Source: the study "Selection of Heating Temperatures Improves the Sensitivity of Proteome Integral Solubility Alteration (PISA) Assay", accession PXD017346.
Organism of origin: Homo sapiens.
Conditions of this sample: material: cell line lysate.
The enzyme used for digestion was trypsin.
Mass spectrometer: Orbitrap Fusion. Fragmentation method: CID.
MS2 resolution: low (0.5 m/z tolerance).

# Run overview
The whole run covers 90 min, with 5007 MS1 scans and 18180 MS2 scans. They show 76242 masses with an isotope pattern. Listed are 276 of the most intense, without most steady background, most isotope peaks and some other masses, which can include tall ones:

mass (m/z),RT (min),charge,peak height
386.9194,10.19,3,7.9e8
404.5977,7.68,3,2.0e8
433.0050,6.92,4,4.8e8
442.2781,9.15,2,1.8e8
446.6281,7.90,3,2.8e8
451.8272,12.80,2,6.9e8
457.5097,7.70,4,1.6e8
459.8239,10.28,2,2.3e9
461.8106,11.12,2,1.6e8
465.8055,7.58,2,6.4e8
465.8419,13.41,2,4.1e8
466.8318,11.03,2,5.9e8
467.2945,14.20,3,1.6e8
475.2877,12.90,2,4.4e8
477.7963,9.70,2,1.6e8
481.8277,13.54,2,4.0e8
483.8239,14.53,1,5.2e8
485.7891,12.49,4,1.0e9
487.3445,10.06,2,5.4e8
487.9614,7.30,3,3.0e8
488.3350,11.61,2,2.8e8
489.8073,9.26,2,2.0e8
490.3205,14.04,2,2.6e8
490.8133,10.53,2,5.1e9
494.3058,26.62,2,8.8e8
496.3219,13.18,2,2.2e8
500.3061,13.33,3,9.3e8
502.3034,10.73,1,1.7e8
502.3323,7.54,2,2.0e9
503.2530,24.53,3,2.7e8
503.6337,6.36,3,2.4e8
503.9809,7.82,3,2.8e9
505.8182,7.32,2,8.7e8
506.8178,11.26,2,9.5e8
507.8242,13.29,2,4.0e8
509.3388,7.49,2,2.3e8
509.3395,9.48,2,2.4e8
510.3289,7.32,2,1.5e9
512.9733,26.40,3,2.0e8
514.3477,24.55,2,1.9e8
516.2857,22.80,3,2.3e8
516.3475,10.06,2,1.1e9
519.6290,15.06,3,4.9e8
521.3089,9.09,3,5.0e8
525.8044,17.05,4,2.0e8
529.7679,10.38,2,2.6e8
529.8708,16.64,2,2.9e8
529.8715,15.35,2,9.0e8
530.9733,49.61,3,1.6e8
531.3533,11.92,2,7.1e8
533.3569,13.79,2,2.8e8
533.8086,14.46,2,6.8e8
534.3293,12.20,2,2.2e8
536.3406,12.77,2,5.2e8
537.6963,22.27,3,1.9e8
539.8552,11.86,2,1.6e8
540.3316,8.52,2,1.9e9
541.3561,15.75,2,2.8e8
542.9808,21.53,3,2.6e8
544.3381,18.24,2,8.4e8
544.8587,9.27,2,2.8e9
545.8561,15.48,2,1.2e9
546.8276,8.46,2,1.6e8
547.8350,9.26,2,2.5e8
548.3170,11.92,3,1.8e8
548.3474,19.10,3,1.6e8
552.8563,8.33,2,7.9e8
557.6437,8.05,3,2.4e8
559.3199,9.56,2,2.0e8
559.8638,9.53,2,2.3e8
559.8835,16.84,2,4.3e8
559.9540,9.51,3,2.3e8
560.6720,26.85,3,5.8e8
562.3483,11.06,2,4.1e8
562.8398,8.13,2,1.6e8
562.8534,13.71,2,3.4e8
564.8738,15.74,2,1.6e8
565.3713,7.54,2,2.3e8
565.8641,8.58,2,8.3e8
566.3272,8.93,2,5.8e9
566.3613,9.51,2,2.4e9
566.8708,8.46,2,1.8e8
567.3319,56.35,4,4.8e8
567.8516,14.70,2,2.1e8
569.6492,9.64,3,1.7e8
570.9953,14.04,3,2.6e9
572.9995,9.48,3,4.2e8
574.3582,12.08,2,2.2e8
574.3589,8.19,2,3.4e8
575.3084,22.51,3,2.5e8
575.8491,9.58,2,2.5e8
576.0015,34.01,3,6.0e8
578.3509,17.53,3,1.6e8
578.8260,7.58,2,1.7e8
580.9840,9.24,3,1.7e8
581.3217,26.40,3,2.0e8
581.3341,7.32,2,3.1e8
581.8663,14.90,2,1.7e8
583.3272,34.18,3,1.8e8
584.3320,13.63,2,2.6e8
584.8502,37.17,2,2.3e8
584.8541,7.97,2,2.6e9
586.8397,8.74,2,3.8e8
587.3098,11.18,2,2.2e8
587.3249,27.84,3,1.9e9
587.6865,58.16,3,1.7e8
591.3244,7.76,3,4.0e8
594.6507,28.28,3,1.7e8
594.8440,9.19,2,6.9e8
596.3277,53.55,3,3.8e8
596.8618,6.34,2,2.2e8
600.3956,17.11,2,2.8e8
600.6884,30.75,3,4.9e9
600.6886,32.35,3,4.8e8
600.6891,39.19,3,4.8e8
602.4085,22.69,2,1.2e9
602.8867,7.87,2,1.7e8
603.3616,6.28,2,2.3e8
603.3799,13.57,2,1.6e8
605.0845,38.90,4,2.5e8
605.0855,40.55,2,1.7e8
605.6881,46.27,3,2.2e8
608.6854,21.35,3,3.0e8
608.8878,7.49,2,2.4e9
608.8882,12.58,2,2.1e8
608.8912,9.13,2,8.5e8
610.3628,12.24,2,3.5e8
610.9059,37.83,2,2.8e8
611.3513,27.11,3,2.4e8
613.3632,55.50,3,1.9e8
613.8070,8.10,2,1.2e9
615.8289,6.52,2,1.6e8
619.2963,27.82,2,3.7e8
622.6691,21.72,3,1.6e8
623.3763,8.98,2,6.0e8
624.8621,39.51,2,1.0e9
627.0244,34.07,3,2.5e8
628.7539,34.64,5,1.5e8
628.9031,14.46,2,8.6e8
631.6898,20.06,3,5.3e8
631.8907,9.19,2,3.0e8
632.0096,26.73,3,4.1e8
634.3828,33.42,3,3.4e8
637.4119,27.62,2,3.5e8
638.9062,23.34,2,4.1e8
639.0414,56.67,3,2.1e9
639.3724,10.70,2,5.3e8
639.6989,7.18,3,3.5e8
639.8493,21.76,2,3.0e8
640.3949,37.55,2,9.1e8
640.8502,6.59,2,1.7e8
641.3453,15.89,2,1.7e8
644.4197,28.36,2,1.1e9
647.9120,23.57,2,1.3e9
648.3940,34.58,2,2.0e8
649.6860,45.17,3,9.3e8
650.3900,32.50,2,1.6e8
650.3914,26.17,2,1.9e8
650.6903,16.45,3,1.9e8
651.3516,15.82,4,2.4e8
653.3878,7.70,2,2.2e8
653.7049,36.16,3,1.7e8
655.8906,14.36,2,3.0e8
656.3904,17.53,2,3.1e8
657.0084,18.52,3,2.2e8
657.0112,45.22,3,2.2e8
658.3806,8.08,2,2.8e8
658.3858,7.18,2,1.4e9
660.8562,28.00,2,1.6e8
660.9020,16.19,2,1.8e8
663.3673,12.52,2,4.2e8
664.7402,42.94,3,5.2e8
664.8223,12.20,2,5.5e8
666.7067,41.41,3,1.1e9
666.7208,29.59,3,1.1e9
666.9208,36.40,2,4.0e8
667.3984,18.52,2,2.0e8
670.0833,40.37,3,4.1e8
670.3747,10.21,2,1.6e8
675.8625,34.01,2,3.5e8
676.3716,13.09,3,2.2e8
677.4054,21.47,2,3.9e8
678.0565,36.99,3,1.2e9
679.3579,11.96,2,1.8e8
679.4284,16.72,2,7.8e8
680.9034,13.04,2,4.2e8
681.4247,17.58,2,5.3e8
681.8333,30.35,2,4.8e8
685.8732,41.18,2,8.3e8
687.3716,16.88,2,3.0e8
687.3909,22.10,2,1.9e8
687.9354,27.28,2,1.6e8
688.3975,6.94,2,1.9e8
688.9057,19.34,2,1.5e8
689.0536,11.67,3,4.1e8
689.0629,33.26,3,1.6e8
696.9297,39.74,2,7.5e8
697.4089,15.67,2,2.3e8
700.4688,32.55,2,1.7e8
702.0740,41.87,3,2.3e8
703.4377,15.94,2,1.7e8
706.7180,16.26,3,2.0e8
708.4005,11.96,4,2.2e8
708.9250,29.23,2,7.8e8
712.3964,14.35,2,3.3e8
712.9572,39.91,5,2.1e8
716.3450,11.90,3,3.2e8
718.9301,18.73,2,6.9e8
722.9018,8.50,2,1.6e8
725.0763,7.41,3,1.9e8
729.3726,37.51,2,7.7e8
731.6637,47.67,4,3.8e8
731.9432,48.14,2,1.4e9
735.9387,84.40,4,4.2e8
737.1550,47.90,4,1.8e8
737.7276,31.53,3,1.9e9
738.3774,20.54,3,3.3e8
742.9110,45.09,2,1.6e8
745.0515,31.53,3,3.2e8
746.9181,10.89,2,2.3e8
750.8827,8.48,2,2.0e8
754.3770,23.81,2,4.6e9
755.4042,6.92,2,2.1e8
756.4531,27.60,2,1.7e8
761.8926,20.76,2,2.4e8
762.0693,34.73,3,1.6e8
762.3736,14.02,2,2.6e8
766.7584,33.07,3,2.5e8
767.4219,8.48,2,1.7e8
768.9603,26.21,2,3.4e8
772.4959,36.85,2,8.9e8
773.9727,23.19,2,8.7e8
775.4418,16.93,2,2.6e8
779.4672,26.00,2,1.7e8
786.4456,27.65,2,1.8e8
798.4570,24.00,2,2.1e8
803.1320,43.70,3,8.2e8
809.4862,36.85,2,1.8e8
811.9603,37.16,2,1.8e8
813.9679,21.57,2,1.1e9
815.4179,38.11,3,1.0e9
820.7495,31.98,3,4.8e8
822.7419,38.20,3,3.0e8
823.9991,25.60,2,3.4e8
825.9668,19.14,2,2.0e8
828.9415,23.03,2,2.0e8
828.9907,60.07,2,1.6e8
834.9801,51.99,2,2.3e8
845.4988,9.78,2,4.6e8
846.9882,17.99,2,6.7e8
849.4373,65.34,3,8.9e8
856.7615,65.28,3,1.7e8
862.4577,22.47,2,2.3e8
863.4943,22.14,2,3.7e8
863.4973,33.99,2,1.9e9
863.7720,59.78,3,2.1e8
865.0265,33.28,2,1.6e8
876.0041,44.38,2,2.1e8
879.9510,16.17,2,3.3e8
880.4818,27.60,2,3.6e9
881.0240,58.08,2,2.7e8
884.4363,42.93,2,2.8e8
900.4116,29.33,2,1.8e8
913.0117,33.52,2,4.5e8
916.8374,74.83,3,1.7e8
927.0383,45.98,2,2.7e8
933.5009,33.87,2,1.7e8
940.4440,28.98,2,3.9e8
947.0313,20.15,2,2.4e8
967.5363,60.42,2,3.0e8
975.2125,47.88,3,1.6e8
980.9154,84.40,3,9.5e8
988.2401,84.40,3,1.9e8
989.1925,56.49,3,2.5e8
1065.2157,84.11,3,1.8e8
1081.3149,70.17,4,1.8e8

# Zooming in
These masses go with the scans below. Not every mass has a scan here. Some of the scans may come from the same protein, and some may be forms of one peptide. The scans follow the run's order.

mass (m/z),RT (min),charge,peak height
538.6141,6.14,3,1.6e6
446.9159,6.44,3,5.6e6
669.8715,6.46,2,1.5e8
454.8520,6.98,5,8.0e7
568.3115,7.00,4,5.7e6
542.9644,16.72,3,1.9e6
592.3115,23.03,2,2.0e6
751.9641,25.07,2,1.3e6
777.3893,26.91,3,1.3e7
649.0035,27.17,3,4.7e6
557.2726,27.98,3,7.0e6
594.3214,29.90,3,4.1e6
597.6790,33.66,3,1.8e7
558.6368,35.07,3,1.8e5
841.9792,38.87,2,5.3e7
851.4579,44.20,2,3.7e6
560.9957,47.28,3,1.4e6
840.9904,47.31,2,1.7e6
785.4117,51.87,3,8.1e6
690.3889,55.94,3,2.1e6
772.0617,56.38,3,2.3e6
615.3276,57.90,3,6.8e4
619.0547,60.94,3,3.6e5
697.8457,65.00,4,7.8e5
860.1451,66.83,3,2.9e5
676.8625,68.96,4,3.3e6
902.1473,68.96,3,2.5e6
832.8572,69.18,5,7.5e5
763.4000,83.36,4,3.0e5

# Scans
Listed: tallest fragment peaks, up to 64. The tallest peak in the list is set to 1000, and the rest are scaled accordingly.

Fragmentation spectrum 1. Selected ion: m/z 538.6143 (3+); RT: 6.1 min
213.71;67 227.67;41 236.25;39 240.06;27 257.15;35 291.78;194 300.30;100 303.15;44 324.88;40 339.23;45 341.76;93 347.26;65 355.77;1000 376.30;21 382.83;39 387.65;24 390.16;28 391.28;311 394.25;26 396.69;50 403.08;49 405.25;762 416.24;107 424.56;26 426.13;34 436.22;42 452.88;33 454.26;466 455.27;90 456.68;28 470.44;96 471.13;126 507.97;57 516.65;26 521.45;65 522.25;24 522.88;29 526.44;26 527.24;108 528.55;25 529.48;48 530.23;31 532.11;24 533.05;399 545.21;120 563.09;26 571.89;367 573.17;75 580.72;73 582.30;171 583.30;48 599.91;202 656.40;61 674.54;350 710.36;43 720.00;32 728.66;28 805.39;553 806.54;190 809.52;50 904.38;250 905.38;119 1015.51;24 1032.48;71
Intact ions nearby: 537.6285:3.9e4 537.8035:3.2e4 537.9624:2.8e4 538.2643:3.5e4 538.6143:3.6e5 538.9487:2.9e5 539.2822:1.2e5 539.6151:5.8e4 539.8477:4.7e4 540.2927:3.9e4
Fragment assignments:
- 303.15: y(2)
- 416.24: y(3)
- 545.21: y(4)
- 805.39: y(6)
- 403.08: y(6)++
- 904.38: y(7)
- 452.88: y(7)++
- 1032.48: y(8)
- 516.65: y(8)++
- 580.72: y(9)++
- 454.26: b(2)
- 227.67: b(2)++
- 582.30: b(3)
- 291.78: b(3)++
- 710.36: b(4)
- 355.77: b(4)++
- 809.52: b(5)
- 405.25: b(5)++
- 471.13: b(6)++
- 599.91: b(8)++
- 527.24: y(4)-H2O
- 1015.51: y(8)-NH3
- 571.89: y(9)-H2O++
- 436.22: b(2)-H2O
- 455.27: b(2) isotope
- 583.30: b(3) isotope
- 806.54: y(6) isotope
- 905.38: y(7) isotope
Rank 1: [+229.1629]-SHQQVMEELQR 99%

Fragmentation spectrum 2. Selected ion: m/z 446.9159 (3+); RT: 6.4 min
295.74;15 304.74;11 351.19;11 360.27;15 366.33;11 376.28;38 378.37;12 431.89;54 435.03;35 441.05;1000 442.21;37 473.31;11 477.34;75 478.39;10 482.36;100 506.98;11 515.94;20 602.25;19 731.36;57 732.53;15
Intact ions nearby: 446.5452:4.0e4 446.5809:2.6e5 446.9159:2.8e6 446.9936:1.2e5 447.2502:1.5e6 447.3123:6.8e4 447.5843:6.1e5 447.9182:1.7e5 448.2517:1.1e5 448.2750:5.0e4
Fragment assignments:
- 376.28: y(1)
- 477.34: y(2)
- 731.36: b(5)
- 431.89: b(6)++
- 482.36: b(7)++
- 441.05: parent-H2O+++
- 478.39: y(2) isotope
- 732.53: b(5) isotope
Rank 1: [+229.1629]-ATAEEMTK[+229.1629] 99%

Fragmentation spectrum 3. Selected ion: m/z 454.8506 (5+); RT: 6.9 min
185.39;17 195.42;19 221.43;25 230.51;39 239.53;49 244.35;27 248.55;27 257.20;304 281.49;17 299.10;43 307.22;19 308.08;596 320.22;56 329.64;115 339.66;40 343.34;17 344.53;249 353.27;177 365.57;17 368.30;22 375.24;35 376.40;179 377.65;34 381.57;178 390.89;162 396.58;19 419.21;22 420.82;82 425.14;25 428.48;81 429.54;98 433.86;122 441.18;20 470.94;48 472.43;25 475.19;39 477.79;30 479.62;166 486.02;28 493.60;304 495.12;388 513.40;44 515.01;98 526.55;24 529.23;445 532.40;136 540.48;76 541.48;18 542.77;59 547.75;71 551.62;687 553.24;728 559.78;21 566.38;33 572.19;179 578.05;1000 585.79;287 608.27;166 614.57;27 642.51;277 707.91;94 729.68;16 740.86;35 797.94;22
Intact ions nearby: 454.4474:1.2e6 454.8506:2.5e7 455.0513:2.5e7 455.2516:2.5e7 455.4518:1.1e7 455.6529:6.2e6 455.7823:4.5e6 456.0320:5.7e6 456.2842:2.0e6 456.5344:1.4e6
Fragment assignments:
- 376.40: y(1)
- 513.40: y(2)
- 257.20: y(2)++
- 614.57: y(3)
- 308.08: y(3)++
- 551.62: y(7)++
- 608.27: y(8)++
- 578.05: y(13)+++
- 540.48: b(3)
- 493.60: b(7)++
- 529.23: b(8)++
- 585.79: b(9)++
- 390.89: b(9)+++
- 428.48: b(10)+++
- 515.01: b(12)+++
- 553.24: b(13)+++
- 429.54: y(9)+++ or y(5)++
- 495.12: y(6)++ or y(2)-H2O
- 541.48: b(3) isotope
Rank 1: [+229.1629]-NPVHNGHALLMQDTHK[+229.1629] 99%

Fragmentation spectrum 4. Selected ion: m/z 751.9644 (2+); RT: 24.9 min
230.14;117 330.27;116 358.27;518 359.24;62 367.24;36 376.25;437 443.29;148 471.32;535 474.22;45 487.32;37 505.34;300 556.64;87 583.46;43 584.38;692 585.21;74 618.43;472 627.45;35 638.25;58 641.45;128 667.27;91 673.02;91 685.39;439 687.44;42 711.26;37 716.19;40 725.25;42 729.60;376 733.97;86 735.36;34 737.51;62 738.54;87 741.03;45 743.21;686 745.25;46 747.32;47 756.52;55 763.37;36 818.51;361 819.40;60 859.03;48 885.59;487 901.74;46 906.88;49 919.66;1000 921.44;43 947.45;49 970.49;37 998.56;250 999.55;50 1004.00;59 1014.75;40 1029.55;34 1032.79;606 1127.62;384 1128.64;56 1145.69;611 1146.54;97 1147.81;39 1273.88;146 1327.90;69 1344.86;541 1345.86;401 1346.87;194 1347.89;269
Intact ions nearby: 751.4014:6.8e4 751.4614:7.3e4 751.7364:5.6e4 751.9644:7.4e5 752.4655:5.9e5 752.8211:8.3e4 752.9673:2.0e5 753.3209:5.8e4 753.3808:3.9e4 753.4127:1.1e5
Fragment assignments:
- 376.25: y(1)
- 505.34: y(2)
- 618.43: y(3)
- 747.32: y(4)
- 818.51: y(5)
- 919.66: y(6)
- 1032.79: y(7)
- 1145.69: y(8)
- 358.27: b(1)
- 471.32: b(2)
- 584.38: b(3)
- 685.39: b(4)
- 756.52: b(5)
- 885.59: b(6)
- 998.56: b(7)
- 1127.62: b(8)
- 487.32: y(2)-H2O
- 1014.75: y(7)-H2O
- 738.54: b(5)-H2O
- 330.27: a(1)
- 443.29: a(2)
- 743.21: parent-H2O++
- 585.21: b(3) isotope
- 819.40: y(5) isotope
- 999.55: b(7) isotope
- 1146.54: y(8) isotope
Rank 1: [+229.1629]-QLLTAEIEK[+229.1629] 99%

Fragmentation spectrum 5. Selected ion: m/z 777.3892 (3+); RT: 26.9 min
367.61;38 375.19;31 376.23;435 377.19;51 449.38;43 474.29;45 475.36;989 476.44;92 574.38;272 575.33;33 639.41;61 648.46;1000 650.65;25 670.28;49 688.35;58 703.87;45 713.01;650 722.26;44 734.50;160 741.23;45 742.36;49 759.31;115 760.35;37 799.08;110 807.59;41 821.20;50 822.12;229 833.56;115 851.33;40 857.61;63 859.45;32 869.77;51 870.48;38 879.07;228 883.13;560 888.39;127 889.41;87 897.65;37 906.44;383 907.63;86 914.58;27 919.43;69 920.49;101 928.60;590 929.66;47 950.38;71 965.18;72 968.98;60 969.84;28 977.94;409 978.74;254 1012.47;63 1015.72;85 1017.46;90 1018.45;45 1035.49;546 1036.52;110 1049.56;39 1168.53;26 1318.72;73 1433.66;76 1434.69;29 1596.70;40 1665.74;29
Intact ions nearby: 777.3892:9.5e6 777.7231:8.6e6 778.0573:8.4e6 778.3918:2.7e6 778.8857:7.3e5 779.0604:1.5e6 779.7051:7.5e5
Fragment assignments:
- 376.23: y(1)
- 475.36: y(2)
- 574.38: y(3)
- 734.50: y(4)
- 897.65: y(5)
- 449.38: y(5)++
- 1012.47: y(6)
- 648.46: y(9)++
- 713.01: y(10)++
- 822.12: y(12)++
- 857.61: y(13)++
- 965.18: y(16)++
- 1015.72: y(17)++
- 688.35: b(8)
- 759.31: b(9)
- 906.44: b(10)
- 1035.49: b(11)
- 1318.72: b(14)
- 1433.66: b(15)
- 1596.70: b(16)
- 799.08: b(16)++
- 879.07: b(17)++
- 928.60: b(18)++
- 977.94: b(19)++
- 703.87: y(10)-H2O++
- 670.28: b(8)-H2O
- 742.36: b(9)-NH3
- 888.39: b(10)-H2O
- 1017.46: b(11)-H2O
- 919.43: b(18)-H2O++
- 968.98: b(19)-H2O++
- 377.19: y(1) isotope
- 476.44: y(2) isotope
- 575.33: y(3) isotope
- 760.35: b(9) isotope
- 889.41: b(10)-H2O isotope
- 907.63: b(10) isotope
- 1036.52: b(11) isotope
- 1434.69: b(15) isotope
Rank 1: NSVTGGTAAFEPSVDYC[+57.0215]VVK[+229.1629] 99%

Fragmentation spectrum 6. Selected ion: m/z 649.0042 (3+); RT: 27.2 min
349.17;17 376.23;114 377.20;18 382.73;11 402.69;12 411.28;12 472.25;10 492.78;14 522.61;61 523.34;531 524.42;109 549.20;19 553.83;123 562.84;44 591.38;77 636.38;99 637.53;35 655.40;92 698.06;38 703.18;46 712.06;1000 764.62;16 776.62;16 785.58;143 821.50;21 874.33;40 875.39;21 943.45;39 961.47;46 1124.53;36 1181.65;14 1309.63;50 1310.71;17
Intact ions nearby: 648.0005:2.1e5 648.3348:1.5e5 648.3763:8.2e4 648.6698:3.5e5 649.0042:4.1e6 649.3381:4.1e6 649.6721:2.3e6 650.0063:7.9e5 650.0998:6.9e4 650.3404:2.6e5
Fragment assignments:
- 376.23: y(1)
- 523.34: y(2)
- 636.38: y(3)
- 821.50: y(5)
- 874.33: b(6)
- 961.47: b(7)
- 1124.53: b(8)
- 562.84: b(8)++
- 591.38: b(9)++
- 1309.63: b(10)
- 655.40: b(10)++
- 712.06: b(11)++
- 785.58: b(12)++
- 943.45: b(7)-H2O
- 553.83: b(8)-H2O++
- 377.20: y(1) isotope
- 524.42: y(2) isotope
- 637.53: y(3) isotope
- 875.39: b(6) isotope
- 1310.71: b(10) isotope
Rank 1: [+229.1629]-DGIDDESYGQIFK[+229.1629] 99%

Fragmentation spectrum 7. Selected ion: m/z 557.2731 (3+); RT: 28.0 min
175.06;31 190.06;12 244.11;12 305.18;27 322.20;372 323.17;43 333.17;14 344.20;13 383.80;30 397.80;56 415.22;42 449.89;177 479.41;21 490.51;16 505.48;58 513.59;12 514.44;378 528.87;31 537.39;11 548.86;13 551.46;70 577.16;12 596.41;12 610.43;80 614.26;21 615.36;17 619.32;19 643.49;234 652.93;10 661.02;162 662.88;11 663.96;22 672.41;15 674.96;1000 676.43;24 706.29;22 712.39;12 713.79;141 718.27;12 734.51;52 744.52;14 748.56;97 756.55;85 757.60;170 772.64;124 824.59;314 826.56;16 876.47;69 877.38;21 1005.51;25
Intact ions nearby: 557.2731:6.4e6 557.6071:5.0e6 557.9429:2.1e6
Fragment assignments:
- 175.06: y(1)
- 322.20: y(2)
- 614.26: y(4)
- 876.47: y(6)
- 663.96: y(10)++
- 415.22: b(2)
- 643.49: b(4)
- 397.80: b(5)++
- 479.41: b(6)++
- 528.87: b(7)++
- 610.43: b(8)++
- 674.96: b(9)++
- 748.56: b(10)++
- 305.18: y(2)-NH3
- 505.48: y(7)-H2O++
- 514.44: y(7)++ or b(3)
- 551.46: parent-H2O+++
- 877.38: y(6) isotope
Rank 1: [+229.1629]-NAVEEYVYEFR, carrying a sodium ion in place of a proton (+21.982 Da) at an undetermined site 90%

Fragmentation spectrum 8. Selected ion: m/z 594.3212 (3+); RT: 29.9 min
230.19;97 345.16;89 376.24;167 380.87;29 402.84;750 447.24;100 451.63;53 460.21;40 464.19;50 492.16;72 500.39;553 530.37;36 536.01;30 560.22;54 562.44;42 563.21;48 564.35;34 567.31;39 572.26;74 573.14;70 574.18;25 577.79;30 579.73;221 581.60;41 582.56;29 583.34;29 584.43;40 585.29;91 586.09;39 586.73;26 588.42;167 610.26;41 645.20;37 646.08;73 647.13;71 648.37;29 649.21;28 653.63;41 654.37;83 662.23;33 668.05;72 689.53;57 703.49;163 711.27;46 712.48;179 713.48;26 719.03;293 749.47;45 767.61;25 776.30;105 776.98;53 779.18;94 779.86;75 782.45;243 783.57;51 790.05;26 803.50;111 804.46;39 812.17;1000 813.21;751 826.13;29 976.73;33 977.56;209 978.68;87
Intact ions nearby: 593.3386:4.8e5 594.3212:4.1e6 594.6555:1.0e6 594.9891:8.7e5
Fragment assignments: no assignments
Rank 1: no peptide assigned

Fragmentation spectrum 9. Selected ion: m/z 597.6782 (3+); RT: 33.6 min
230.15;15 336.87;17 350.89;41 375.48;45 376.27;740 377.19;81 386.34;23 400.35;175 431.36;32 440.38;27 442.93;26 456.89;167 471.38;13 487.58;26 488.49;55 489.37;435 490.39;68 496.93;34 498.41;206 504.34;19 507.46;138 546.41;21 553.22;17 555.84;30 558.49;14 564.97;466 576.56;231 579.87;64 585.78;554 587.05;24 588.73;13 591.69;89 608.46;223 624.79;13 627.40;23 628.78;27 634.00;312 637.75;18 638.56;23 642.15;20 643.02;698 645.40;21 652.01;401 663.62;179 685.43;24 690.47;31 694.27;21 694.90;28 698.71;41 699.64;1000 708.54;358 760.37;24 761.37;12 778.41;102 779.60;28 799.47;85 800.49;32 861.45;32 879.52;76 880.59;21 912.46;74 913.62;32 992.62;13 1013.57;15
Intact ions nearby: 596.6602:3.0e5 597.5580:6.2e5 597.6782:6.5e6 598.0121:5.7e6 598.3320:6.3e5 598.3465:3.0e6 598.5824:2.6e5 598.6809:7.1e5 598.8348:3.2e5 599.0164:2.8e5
Fragment assignments:
- 376.27: y(1)
- 489.37: y(2)
- 576.56: y(3)
- 663.62: y(4)
- 778.41: y(5)
- 879.52: y(6)
- 440.38: y(6)++
- 992.62: y(7)
- 496.93: y(7)++
- 546.41: y(8)++
- 350.89: b(3)++
- 799.47: b(4)
- 400.35: b(4)++
- 912.46: b(5)
- 456.89: b(5)++
- 1013.57: b(6)
- 507.46: b(6)++
- 564.97: b(7)++
- 608.46: b(8)++
- 652.01: b(9)++
- 708.54: b(10)++
- 645.40: y(4)-H2O
- 861.45: y(6)-H2O
- 498.41: b(6)-H2O++
- 555.84: b(7)-H2O++
- 643.02: b(9)-H2O++
- 699.64: b(10)-H2O++
- 591.69: parent-H2O+++
- 377.19: y(1) isotope
- 490.39: y(2) isotope
- 779.60: y(5) isotope
- 800.49: b(4) isotope
- 880.59: y(6) isotope
- 913.62: b(5) isotope
Rank 1: [+229.1629]-HWFVLTDSSLK[+229.1629] 99%

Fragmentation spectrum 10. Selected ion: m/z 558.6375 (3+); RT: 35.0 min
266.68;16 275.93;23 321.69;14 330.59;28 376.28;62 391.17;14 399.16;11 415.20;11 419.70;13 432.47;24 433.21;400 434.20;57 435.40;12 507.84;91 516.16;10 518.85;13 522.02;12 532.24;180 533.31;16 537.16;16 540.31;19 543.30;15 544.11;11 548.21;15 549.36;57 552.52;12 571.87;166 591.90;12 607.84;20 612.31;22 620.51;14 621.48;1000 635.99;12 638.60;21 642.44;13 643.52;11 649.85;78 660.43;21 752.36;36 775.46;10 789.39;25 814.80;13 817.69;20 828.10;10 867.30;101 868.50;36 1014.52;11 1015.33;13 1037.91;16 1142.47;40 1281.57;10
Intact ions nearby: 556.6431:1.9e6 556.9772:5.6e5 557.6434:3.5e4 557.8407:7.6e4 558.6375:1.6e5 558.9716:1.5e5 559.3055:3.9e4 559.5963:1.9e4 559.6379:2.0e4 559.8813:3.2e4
Fragment assignments:
- 376.28: y(1)
- 433.21: y(2)
- 532.24: y(3)
- 660.43: y(4)
- 330.59: y(4)++
- 752.36: b(4)
- 867.30: b(5)
- 507.84: b(6)++
- 1142.47: b(7)
- 571.87: b(7)++
- 649.85: b(9)++
- 612.31: b(8)-H2O++
- 621.48: b(8)++ or b(3)
- 533.31: y(3) isotope
- 868.50: b(5) isotope
Rank 1: [+229.1629]-N[+0.9840]YIMDFQVGK[+229.1629] 80%

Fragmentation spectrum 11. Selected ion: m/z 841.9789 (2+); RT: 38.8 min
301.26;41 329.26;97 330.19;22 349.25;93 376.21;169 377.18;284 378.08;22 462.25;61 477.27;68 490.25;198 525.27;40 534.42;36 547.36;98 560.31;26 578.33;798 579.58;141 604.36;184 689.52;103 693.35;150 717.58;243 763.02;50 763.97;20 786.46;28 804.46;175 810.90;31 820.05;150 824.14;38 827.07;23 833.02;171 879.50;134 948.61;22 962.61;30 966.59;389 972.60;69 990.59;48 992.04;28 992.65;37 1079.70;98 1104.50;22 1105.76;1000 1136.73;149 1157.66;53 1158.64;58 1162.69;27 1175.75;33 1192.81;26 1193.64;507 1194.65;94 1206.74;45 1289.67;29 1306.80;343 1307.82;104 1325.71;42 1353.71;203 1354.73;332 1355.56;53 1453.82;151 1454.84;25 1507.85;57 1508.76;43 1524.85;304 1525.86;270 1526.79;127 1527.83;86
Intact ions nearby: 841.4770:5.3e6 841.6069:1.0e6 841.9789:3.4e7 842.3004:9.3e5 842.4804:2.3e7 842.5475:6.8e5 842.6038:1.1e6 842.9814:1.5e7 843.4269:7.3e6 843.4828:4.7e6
Fragment assignments:
- 376.21: y(1)
- 477.27: y(2)
- 578.33: y(3)
- 693.35: y(4)
- 879.50: y(5)
- 966.59: y(6)
- 1079.70: y(7)
- 1136.73: y(8)
- 1193.64: y(9)
- 1306.80: y(10)
- 377.18: b(1)
- 490.25: b(2)
- 547.36: b(3)
- 604.36: b(4)
- 717.58: b(5)
- 804.46: b(6)
- 990.59: b(7)
- 1105.76: b(8)
- 1206.74: b(9)
- 948.61: y(6)-H2O
- 1175.75: y(9)-H2O
- 786.46: b(6)-H2O
- 972.60: b(7)-H2O
- 349.25: a(1)
- 462.25: a(2)
- 689.52: a(5)
- 962.61: a(7)
- 833.02: parent-H2O++
- 378.08: b(1) isotope
- 1194.65: y(9) isotope
Rank 1: [+229.1629]-FIGGLSWDTTK[+229.1629] 99%

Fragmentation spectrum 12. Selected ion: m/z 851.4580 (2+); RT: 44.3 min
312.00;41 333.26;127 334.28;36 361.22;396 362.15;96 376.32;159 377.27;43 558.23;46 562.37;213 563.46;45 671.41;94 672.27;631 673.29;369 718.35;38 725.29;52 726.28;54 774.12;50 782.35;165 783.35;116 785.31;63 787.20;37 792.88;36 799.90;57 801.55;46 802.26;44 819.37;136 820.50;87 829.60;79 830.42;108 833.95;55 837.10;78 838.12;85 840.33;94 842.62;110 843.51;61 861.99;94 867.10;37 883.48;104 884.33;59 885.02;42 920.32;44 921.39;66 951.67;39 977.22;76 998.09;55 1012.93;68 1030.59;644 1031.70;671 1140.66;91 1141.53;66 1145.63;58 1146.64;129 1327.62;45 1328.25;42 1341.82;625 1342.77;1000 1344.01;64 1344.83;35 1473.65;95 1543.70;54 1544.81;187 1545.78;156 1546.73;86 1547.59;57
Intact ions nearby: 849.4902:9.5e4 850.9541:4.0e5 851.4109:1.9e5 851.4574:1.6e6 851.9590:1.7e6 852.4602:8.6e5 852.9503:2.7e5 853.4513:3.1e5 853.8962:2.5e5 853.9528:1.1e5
Fragment assignments:
- 376.32: y(1)
- 562.37: y(2)
- 725.29: y(3)
- 782.35: y(4)
- 883.48: y(5)
- 1030.59: y(6)
- 1145.63: y(7)
- 1341.82: y(9)
- 671.41: y(9)++
- 361.22: b(1)
- 672.27: b(4)
- 819.37: b(5)
- 1140.66: b(8)
- 801.55: b(5)-H2O
- 333.26: a(1)
- 842.62: parent-H2O++
- 362.15: b(1) isotope
- 377.27: y(1) isotope
- 563.46: y(2) isotope
- 820.50: b(5) isotope
- 884.33: y(5) isotope
- 1141.53: b(8) isotope
Rank 1: [+229.1629]-MPVDFTGYWK[+229.1629] 99%

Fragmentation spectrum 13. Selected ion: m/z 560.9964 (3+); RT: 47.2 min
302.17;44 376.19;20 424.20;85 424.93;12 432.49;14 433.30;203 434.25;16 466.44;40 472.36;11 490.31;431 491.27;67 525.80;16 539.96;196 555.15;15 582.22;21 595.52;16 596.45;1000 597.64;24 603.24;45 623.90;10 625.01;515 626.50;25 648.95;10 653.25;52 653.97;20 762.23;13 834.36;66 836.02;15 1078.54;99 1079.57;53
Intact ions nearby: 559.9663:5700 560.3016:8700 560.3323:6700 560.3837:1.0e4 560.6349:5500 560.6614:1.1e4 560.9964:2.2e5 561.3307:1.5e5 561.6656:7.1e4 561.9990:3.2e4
Fragment assignments:
- 376.19: y(1)
- 433.30: y(2)
- 490.31: y(3)
- 603.24: y(4)
- 302.17: y(4)++
- 424.20: y(6)++
- 834.36: b(6)
- 466.44: b(7)++
- 1078.54: b(8)
- 539.96: b(8)++
- 596.45: b(9)++
- 625.01: b(10)++
- 653.25: b(11)++
- 434.25: y(2) isotope
- 491.27: y(3) isotope
- 1079.57: b(8) isotope
Rank 1: [+229.1629]-LGTAFDPFLGGK[+229.1629] 99%

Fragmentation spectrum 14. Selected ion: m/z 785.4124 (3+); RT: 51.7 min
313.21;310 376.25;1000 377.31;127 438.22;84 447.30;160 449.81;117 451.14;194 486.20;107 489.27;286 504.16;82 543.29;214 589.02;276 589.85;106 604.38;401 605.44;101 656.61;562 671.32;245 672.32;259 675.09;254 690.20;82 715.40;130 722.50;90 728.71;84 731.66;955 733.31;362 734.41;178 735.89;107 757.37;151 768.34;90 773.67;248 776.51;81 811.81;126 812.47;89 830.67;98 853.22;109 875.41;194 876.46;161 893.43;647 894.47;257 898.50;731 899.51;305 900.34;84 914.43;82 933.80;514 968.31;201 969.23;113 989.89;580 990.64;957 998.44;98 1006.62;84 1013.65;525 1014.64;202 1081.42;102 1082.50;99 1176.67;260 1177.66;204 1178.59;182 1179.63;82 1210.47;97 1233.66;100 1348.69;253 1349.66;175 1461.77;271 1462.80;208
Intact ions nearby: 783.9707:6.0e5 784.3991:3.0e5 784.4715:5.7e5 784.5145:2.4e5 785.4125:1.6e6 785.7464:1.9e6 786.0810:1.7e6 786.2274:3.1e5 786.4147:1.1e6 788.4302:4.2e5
Fragment assignments:
- 376.25: y(1)
- 489.27: y(2)
- 604.38: y(3)
- 733.31: y(4)
- 893.43: y(5)
- 447.30: y(5)++
- 1006.62: y(6)
- 671.32: y(9)++
- 728.71: y(10)++
- 998.44: y(15)++
- 543.29: b(3)
- 898.50: b(6)
- 1013.65: b(7)
- 1176.67: b(8)
- 589.02: b(8)++
- 1233.66: b(9)
- 1348.69: b(10)
- 675.09: b(10)++
- 1461.77: b(11)
- 731.66: b(11)++
- 933.80: b(14)++
- 989.89: b(15)++
- 715.40: y(4)-H2O
- 875.41: y(5)-H2O
- 776.51: y(11)-H2O++
- 722.50: b(11)-H2O++
- 377.31: y(1) isotope
- 605.44: y(3) isotope
- 734.41: y(4) isotope
- 894.47: y(5) isotope
- 899.51: b(6) isotope
- 1014.64: b(7) isotope
- 1177.66: b(8) isotope
- 1349.66: b(10) isotope
- 1462.80: b(11) isotope
Rank 1: [+229.1629]-EALIEIDYGDLC[+57.0215]EDLK[+229.1629] 99%

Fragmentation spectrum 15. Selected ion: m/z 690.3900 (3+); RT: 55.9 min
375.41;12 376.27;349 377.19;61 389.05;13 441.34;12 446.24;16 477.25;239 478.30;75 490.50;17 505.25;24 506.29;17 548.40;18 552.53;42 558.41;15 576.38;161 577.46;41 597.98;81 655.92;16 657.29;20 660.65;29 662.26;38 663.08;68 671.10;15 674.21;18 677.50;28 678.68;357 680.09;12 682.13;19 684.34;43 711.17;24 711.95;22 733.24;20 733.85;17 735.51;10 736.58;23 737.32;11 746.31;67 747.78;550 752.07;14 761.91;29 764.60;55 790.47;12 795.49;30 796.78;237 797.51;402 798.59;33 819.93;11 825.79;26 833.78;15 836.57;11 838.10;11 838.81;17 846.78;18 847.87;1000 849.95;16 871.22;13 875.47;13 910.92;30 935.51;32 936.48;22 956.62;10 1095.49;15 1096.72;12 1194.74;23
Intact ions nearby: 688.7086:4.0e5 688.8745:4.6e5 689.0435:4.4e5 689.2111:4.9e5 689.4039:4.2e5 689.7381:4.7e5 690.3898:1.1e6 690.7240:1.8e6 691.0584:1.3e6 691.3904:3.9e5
Fragment assignments:
- 376.27: y(1)
- 477.25: y(2)
- 576.38: y(3)
- 935.51: b(6)
- 1194.74: b(8)
- 597.98: b(8)++
- 662.26: b(9)++
- 747.78: b(11)++
- 796.78: b(12)++
- 847.87: b(13)++
- 478.30: y(2) isotope
- 936.48: b(6) isotope
Rank 1: [+229.1629]-FLSC[+57.0215]VVC[+57.0215]VEGIVTK[+229.1629] 99%

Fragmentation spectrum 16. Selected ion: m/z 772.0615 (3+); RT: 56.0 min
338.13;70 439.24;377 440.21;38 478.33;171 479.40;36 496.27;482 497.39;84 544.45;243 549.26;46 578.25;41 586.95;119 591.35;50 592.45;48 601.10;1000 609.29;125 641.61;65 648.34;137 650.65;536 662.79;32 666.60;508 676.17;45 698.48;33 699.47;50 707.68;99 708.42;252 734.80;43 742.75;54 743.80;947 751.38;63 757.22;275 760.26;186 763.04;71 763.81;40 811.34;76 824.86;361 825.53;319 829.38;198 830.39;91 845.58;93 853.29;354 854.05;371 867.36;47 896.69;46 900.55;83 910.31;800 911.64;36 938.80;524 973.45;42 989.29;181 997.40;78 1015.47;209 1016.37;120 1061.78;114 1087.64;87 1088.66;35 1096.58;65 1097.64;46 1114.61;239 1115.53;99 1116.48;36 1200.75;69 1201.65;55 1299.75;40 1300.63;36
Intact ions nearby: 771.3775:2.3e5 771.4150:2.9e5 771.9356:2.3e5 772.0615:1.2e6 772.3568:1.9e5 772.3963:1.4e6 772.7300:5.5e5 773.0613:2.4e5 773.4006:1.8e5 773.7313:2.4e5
Fragment assignments:
- 338.13: y(2)
- 439.24: y(3)
- 496.27: y(4)
- 609.29: y(5)
- 829.38: y(7)
- 900.55: y(8)
- 1015.47: y(9)
- 1114.61: y(10)
- 478.33: b(2)
- 698.48: b(4)
- 845.58: b(5)
- 973.45: b(6)
- 1087.64: b(7)
- 544.45: b(7)++
- 1200.75: b(8)
- 1299.75: b(9)
- 650.65: b(9)++
- 743.80: b(11)++
- 824.86: b(12)++
- 853.29: b(13)++
- 910.31: b(14)++
- 938.80: b(15)++
- 989.29: b(16)++
- 591.35: y(5)-H2O
- 648.34: y(6)-H2O
- 811.34: y(7)-H2O
- 1096.58: y(10)-H2O
- 1061.78: b(17)-H2O++
- 440.21: y(3) isotope
- 479.40: b(2) isotope
- 497.39: y(4) isotope
- 830.39: y(7) isotope
- 1016.37: y(9) isotope
- 1088.66: b(7) isotope
- 1097.64: y(10)-H2O isotope
- 1115.53: y(10) isotope
- 1201.65: b(8) isotope
- 1300.63: b(9) isotope
Rank 1: [+229.1629]-FTYGFQNIVDAYGIGTYR 99%

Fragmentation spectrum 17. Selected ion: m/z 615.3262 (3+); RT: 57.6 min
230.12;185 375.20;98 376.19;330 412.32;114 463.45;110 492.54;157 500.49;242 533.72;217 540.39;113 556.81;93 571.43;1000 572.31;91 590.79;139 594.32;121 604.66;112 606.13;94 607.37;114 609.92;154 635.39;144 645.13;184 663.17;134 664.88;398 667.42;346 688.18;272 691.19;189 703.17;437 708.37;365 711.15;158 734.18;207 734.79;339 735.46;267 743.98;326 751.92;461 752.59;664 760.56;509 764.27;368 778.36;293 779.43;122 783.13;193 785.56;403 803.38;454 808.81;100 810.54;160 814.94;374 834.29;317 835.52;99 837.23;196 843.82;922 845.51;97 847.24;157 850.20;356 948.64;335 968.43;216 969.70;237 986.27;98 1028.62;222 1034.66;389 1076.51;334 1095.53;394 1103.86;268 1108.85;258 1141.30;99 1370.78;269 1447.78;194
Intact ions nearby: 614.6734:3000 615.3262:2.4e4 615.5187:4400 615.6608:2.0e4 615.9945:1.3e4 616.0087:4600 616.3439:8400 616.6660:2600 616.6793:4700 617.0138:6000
Fragment assignments: no assignments
Rank 1: unknown

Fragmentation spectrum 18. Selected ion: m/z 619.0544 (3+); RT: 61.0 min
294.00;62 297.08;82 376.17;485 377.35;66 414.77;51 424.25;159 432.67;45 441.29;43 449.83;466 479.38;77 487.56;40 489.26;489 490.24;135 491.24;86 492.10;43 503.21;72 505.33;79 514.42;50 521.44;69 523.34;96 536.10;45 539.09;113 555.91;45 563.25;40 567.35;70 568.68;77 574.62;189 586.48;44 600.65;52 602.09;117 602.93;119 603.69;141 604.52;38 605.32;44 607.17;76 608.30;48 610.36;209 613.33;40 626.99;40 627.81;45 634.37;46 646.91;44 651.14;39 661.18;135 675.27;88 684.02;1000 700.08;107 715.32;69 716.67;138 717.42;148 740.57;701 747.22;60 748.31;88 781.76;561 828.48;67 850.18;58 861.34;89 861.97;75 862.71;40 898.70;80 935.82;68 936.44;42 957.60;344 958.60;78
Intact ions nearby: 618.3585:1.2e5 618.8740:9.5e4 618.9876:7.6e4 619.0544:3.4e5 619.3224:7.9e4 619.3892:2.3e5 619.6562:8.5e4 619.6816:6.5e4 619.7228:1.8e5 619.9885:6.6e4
Fragment assignments:
- 376.17: y(1)
- 489.26: y(2)
- 898.70: y(6)
- 449.83: y(6)++
- 514.42: y(7)++
- 503.21: b(2)
- 715.32: b(4)
- 828.48: b(5)
- 957.60: b(6)
- 684.02: b(10)++
- 740.57: b(11)++
- 377.35: y(1) isotope
- 490.24: y(2) isotope
- 958.60: b(6) isotope
Rank 1: [+229.1629]-IC[+57.0215]IVIEPAQLLK[+229.1629] 99%

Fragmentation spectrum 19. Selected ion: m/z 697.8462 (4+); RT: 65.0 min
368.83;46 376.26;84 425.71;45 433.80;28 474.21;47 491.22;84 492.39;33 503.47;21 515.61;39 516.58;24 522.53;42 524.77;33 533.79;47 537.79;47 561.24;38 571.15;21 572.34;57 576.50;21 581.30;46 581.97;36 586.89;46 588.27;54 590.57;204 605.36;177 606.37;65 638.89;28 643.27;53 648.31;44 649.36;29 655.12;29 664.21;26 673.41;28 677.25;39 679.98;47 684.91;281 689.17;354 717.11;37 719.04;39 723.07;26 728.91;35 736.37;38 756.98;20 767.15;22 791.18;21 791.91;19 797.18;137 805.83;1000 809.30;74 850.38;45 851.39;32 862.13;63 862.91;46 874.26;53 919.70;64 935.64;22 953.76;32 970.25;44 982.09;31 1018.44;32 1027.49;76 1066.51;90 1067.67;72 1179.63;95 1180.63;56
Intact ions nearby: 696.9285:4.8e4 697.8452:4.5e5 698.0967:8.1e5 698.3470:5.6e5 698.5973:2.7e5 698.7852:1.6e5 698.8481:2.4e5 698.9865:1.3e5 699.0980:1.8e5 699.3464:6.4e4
Fragment assignments:
- 376.26: y(1)
- 491.22: y(2)
- 605.36: y(3)
- 736.37: y(4)
- 805.83: y(11)++
- 862.13: y(12)++
- 561.24: b(3)
- 648.31: b(4)
- 850.38: b(6)
- 1066.51: b(8)
- 1179.63: b(9)
- 590.57: b(9)++
- 588.27: y(3)-NH3
- 797.18: y(11)-NH3++
- 492.39: y(2) isotope
- 606.37: y(3) isotope
- 851.39: b(6) isotope
- 1067.67: b(8) isotope
- 1180.63: b(9) isotope
Rank 1: [+229.1629]-LMSSN[+0.9840]STDLPLNIEC[+57.0215]FMNDK[+229.1629] 90%

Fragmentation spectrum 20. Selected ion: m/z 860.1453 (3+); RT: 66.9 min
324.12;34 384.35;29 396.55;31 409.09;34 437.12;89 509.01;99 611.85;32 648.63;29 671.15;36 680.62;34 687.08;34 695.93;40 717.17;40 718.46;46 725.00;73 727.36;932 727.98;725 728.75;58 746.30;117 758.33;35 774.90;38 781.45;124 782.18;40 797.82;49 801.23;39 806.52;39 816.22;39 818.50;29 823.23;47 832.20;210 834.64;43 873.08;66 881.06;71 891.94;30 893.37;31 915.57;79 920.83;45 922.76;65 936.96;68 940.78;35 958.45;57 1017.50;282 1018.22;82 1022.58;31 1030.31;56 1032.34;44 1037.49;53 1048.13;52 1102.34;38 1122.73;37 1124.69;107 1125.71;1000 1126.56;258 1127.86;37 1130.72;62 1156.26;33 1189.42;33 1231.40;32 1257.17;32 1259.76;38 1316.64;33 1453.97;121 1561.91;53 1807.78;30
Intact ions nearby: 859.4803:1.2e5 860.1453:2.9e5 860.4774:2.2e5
Fragment assignments:
- 806.52: y(5)
- 1017.50: y(8)
- 1130.72: y(9)
- 1259.76: y(10)
- 1453.97: y(12)
- 727.36: y(12)++
- 832.20: y(14)++
- 915.57: b(6)
- 1125.71: b(8)
- 725.00: b(11)++
- 1561.91: b(12)
- 781.45: b(12)++
- 1102.34: b(19)++
- 718.46: y(12)-H2O++
- 1126.56: b(8) isotope
Rank 1: [+229.1629]-C[+57.0215]LLADLPLPPELPGGDDLSK[+229.1629] 90%

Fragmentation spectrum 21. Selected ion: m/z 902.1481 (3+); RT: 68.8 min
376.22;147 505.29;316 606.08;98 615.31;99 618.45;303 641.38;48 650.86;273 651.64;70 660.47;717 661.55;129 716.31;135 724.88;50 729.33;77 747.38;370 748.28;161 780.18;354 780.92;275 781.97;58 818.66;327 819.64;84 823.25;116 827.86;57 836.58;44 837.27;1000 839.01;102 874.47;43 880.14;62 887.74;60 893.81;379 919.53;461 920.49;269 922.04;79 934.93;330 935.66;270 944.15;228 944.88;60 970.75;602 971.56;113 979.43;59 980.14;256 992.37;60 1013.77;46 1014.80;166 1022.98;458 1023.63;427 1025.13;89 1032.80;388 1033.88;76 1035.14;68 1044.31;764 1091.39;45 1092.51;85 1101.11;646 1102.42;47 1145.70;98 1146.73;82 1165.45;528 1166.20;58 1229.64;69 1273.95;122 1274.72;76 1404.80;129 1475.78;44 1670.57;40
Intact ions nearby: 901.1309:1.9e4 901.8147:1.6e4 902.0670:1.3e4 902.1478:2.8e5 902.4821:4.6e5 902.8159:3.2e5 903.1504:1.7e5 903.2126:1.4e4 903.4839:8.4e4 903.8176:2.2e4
Against scan 4, this peptide measures about 1201.51 Da heavier. Shared peaks include that scan's y(1), y(2), y(3), y(4), y(5), y(6), y(7) and y(8).
Fragment assignments:
- 376.22: y(1)
- 505.29: y(2)
- 618.45: y(3)
- 747.38: y(4)
- 818.66: y(5)
- 919.53: y(6)
- 1032.80: y(7)
- 1145.70: y(8)
- 1273.95: y(9)
- 1404.80: y(10)
- 1475.78: y(11)
- 1022.98: y(16)++
- 660.47: b(4)
- 1092.51: b(8)
- 1229.64: b(9)
- 650.86: b(10)++
- 716.31: b(11)++
- 780.18: b(12)++
- 837.27: b(13)++
- 893.81: b(14)++
- 944.15: b(15)++
- 979.43: b(16)++
- 1044.31: b(17)++
- 1165.45: b(19)++
- 922.04: y(14)-H2O++
- 827.86: b(13)-H2O++
- 934.93: b(15)-H2O++
- 970.75: b(16)-H2O++
- 1035.14: b(17)-H2O++
- 615.31: b(9)++ or y(14)-H2O+++
- 661.55: b(4) isotope
- 748.28: y(4) isotope
- 819.64: y(5) isotope
- 920.49: y(6) isotope
- 1033.88: y(7) isotope
- 1146.73: y(8) isotope
Rank 1: [+229.1629]-DSLDPSFTHAMQLLTAEIEK[+229.1629] 99%

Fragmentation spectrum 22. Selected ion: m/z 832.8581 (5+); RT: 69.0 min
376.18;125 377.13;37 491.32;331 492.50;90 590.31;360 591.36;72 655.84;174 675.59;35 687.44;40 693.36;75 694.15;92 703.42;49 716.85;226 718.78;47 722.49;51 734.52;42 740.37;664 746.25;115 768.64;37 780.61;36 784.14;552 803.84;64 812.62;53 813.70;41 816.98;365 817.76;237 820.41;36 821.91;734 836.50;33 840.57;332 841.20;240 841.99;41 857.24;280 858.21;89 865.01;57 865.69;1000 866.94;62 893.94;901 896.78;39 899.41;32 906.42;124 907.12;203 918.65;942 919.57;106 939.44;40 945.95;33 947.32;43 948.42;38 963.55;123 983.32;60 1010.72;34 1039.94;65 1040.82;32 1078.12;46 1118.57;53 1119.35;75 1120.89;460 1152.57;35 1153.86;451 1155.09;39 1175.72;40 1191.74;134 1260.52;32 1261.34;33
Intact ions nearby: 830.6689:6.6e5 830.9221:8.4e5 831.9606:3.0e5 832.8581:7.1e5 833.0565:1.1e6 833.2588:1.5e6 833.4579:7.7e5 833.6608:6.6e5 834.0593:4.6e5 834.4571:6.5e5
Fragment assignments:
- 376.18: y(1)
- 857.24: y(14)++
- 906.42: y(15)++
- 963.55: y(16)++
- 918.65: b(17)++
- 491.32: y(2) or a(3)
- 590.31: y(3) or b(4)
- 377.13: y(1) isotope
Rank 1: [+229.1629]-AAFALGGLGSGFASNREELSALVAPAFAHTSQVLVDK[+229.1629] 90%

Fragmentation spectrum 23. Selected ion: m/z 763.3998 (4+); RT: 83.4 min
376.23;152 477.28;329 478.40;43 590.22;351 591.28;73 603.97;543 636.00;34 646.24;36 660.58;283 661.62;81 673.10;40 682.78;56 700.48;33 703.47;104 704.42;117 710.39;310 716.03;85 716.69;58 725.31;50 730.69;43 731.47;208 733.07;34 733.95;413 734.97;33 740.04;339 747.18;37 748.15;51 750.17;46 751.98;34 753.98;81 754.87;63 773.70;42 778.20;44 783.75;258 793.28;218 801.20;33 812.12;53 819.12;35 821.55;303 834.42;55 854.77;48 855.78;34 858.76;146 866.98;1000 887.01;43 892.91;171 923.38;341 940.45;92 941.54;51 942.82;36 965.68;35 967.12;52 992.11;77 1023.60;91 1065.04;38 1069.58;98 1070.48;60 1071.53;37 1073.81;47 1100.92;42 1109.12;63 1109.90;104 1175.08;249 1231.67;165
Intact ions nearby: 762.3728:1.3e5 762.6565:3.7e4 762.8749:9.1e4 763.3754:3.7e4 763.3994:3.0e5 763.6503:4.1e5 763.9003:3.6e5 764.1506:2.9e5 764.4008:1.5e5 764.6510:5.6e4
Fragment assignments:
- 376.23: y(1)
- 477.28: y(2)
- 590.22: y(3)
- 703.47: y(4)
- 834.42: y(5)
- 866.98: y(13)++
- 923.38: y(14)++
- 704.42: y(16)+++
- 940.45: b(6)
- 1069.58: b(7)
- 603.97: b(8)++
- 660.58: b(9)++
- 733.95: b(10)++
- 1109.12: b(17)++
- 793.28: b(5)-H2O or y(12)++
- 478.40: y(2) isotope
- 591.28: y(3) isotope
- 941.54: b(6) isotope
- 1070.48: b(7) isotope
Rank 1: [+229.1629]-VMYMGEEHLFSVEQITAMLLTK[+229.1629] and a sodium ion in place of a proton (+21.982 Da), position not fixed by the fragments 90%

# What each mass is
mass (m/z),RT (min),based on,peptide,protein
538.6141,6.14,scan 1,[+229.1629]-SHQQVMEELQR,TRIOBP
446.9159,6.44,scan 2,[+229.1629]-ATAEEMTK[+229.1629],HDAC2
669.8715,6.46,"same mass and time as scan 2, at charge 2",[+229.1629]-ATAEEMTK[+229.1629],HDAC2
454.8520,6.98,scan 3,[+229.1629]-NPVHNGHALLMQDTHK[+229.1629],PAPSS1
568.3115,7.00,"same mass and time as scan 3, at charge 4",[+229.1629]-NPVHNGHALLMQDTHK[+229.1629],PAPSS1
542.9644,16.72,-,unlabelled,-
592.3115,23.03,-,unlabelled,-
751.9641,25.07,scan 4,[+229.1629]-QLLTAEIEK[+229.1629],KHDRBS1
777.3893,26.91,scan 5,NSVTGGTAAFEPSVDYC[+57.0215]VVK[+229.1629],CAD
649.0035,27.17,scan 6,[+229.1629]-DGIDDESYGQIFK[+229.1629],HDAC2
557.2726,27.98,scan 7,"[+229.1629]-NAVEEYVYEFR plus a sodium ion in place of a proton (+21.982 Da), site not determined",HSPH1
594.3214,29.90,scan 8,unlabelled,-
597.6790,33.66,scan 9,[+229.1629]-HWFVLTDSSLK[+229.1629],TRIOBP
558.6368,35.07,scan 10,[+229.1629]-N[+0.9840]YIMDFQVGK[+229.1629] (uncertain),"RBP1, if the peptide is right"
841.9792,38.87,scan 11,[+229.1629]-FIGGLSWDTTK[+229.1629],HNRNPD
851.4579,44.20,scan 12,[+229.1629]-MPVDFTGYWK[+229.1629],RBP1
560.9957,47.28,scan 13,[+229.1629]-LGTAFDPFLGGK[+229.1629],HSPH1
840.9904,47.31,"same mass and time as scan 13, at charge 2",[+229.1629]-LGTAFDPFLGGK[+229.1629],HSPH1
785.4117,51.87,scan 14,[+229.1629]-EALIEIDYGDLC[+57.0215]EDLK[+229.1629],SMC1A
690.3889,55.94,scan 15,[+229.1629]-FLSC[+57.0215]VVC[+57.0215]VEGIVTK[+229.1629],MCM3
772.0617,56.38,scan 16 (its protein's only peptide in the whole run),[+229.1629]-FTYGFQNIVDAYGIGTYR,ATP6V0A1 (rests on one peptide)
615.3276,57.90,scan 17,unlabelled,-
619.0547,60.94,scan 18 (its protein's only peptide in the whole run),[+229.1629]-IC[+57.0215]IVIEPAQLLK[+229.1629],TNS3 (rests on one peptide)
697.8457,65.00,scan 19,[+229.1629]-LMSSN[+0.9840]STDLPLNIEC[+57.0215]FMNDK[+229.1629],HSPH1
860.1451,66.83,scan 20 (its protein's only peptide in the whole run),[+229.1629]-C[+57.0215]LLADLPLPPELPGGDDLSK[+229.1629],CDK13 (rests on one peptide)
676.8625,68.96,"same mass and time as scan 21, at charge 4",[+229.1629]-DSLDPSFTHAMQLLTAEIEK[+229.1629],KHDRBS1
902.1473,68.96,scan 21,[+229.1629]-DSLDPSFTHAMQLLTAEIEK[+229.1629],KHDRBS1
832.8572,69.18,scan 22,[+229.1629]-AAFALGGLGSGFASNREELSALVAPAFAHTSQVLVDK[+229.1629],CAD
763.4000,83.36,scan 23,"[+229.1629]-VMYMGEEHLFSVEQITAMLLTK[+229.1629] plus a sodium ion in place of a proton (+21.982 Da), site not determined",HSPH1

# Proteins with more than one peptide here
- Scans 1 and 9: 2 peptides of TRIO and F-actin-binding protein (TRIOBP, Q9H2D6). These scans cover residues 1810-1820 and 2121-2131 of its 2365 residues.
- Scans 2 and 6: 2 peptides of Histone deacetylase 2 (HDAC2, Q92769). These scans cover residues 60-67 and 231-243 of its 488 residues.
- Scans 4 and 21: 2 peptides of KH domain-containing, RNA-binding, signal transduction-associated protein 1 (KHDRBS1, Q07666). These scans cover residues 112-131 of its 443 residues.
- Scans 5 and 22: 2 peptides of Multifunctional protein CAD (CAD, P27708). These scans cover residues 556-592 and 720-739 of its 2225 residues.
- Scans 7, 13, 19 and 23: 4 peptides of Heat shock protein 105 kDa (HSPH1, Q92598). These scans cover residues 103-124, 223-234, 276-295 and 636-646 of its 858 residues.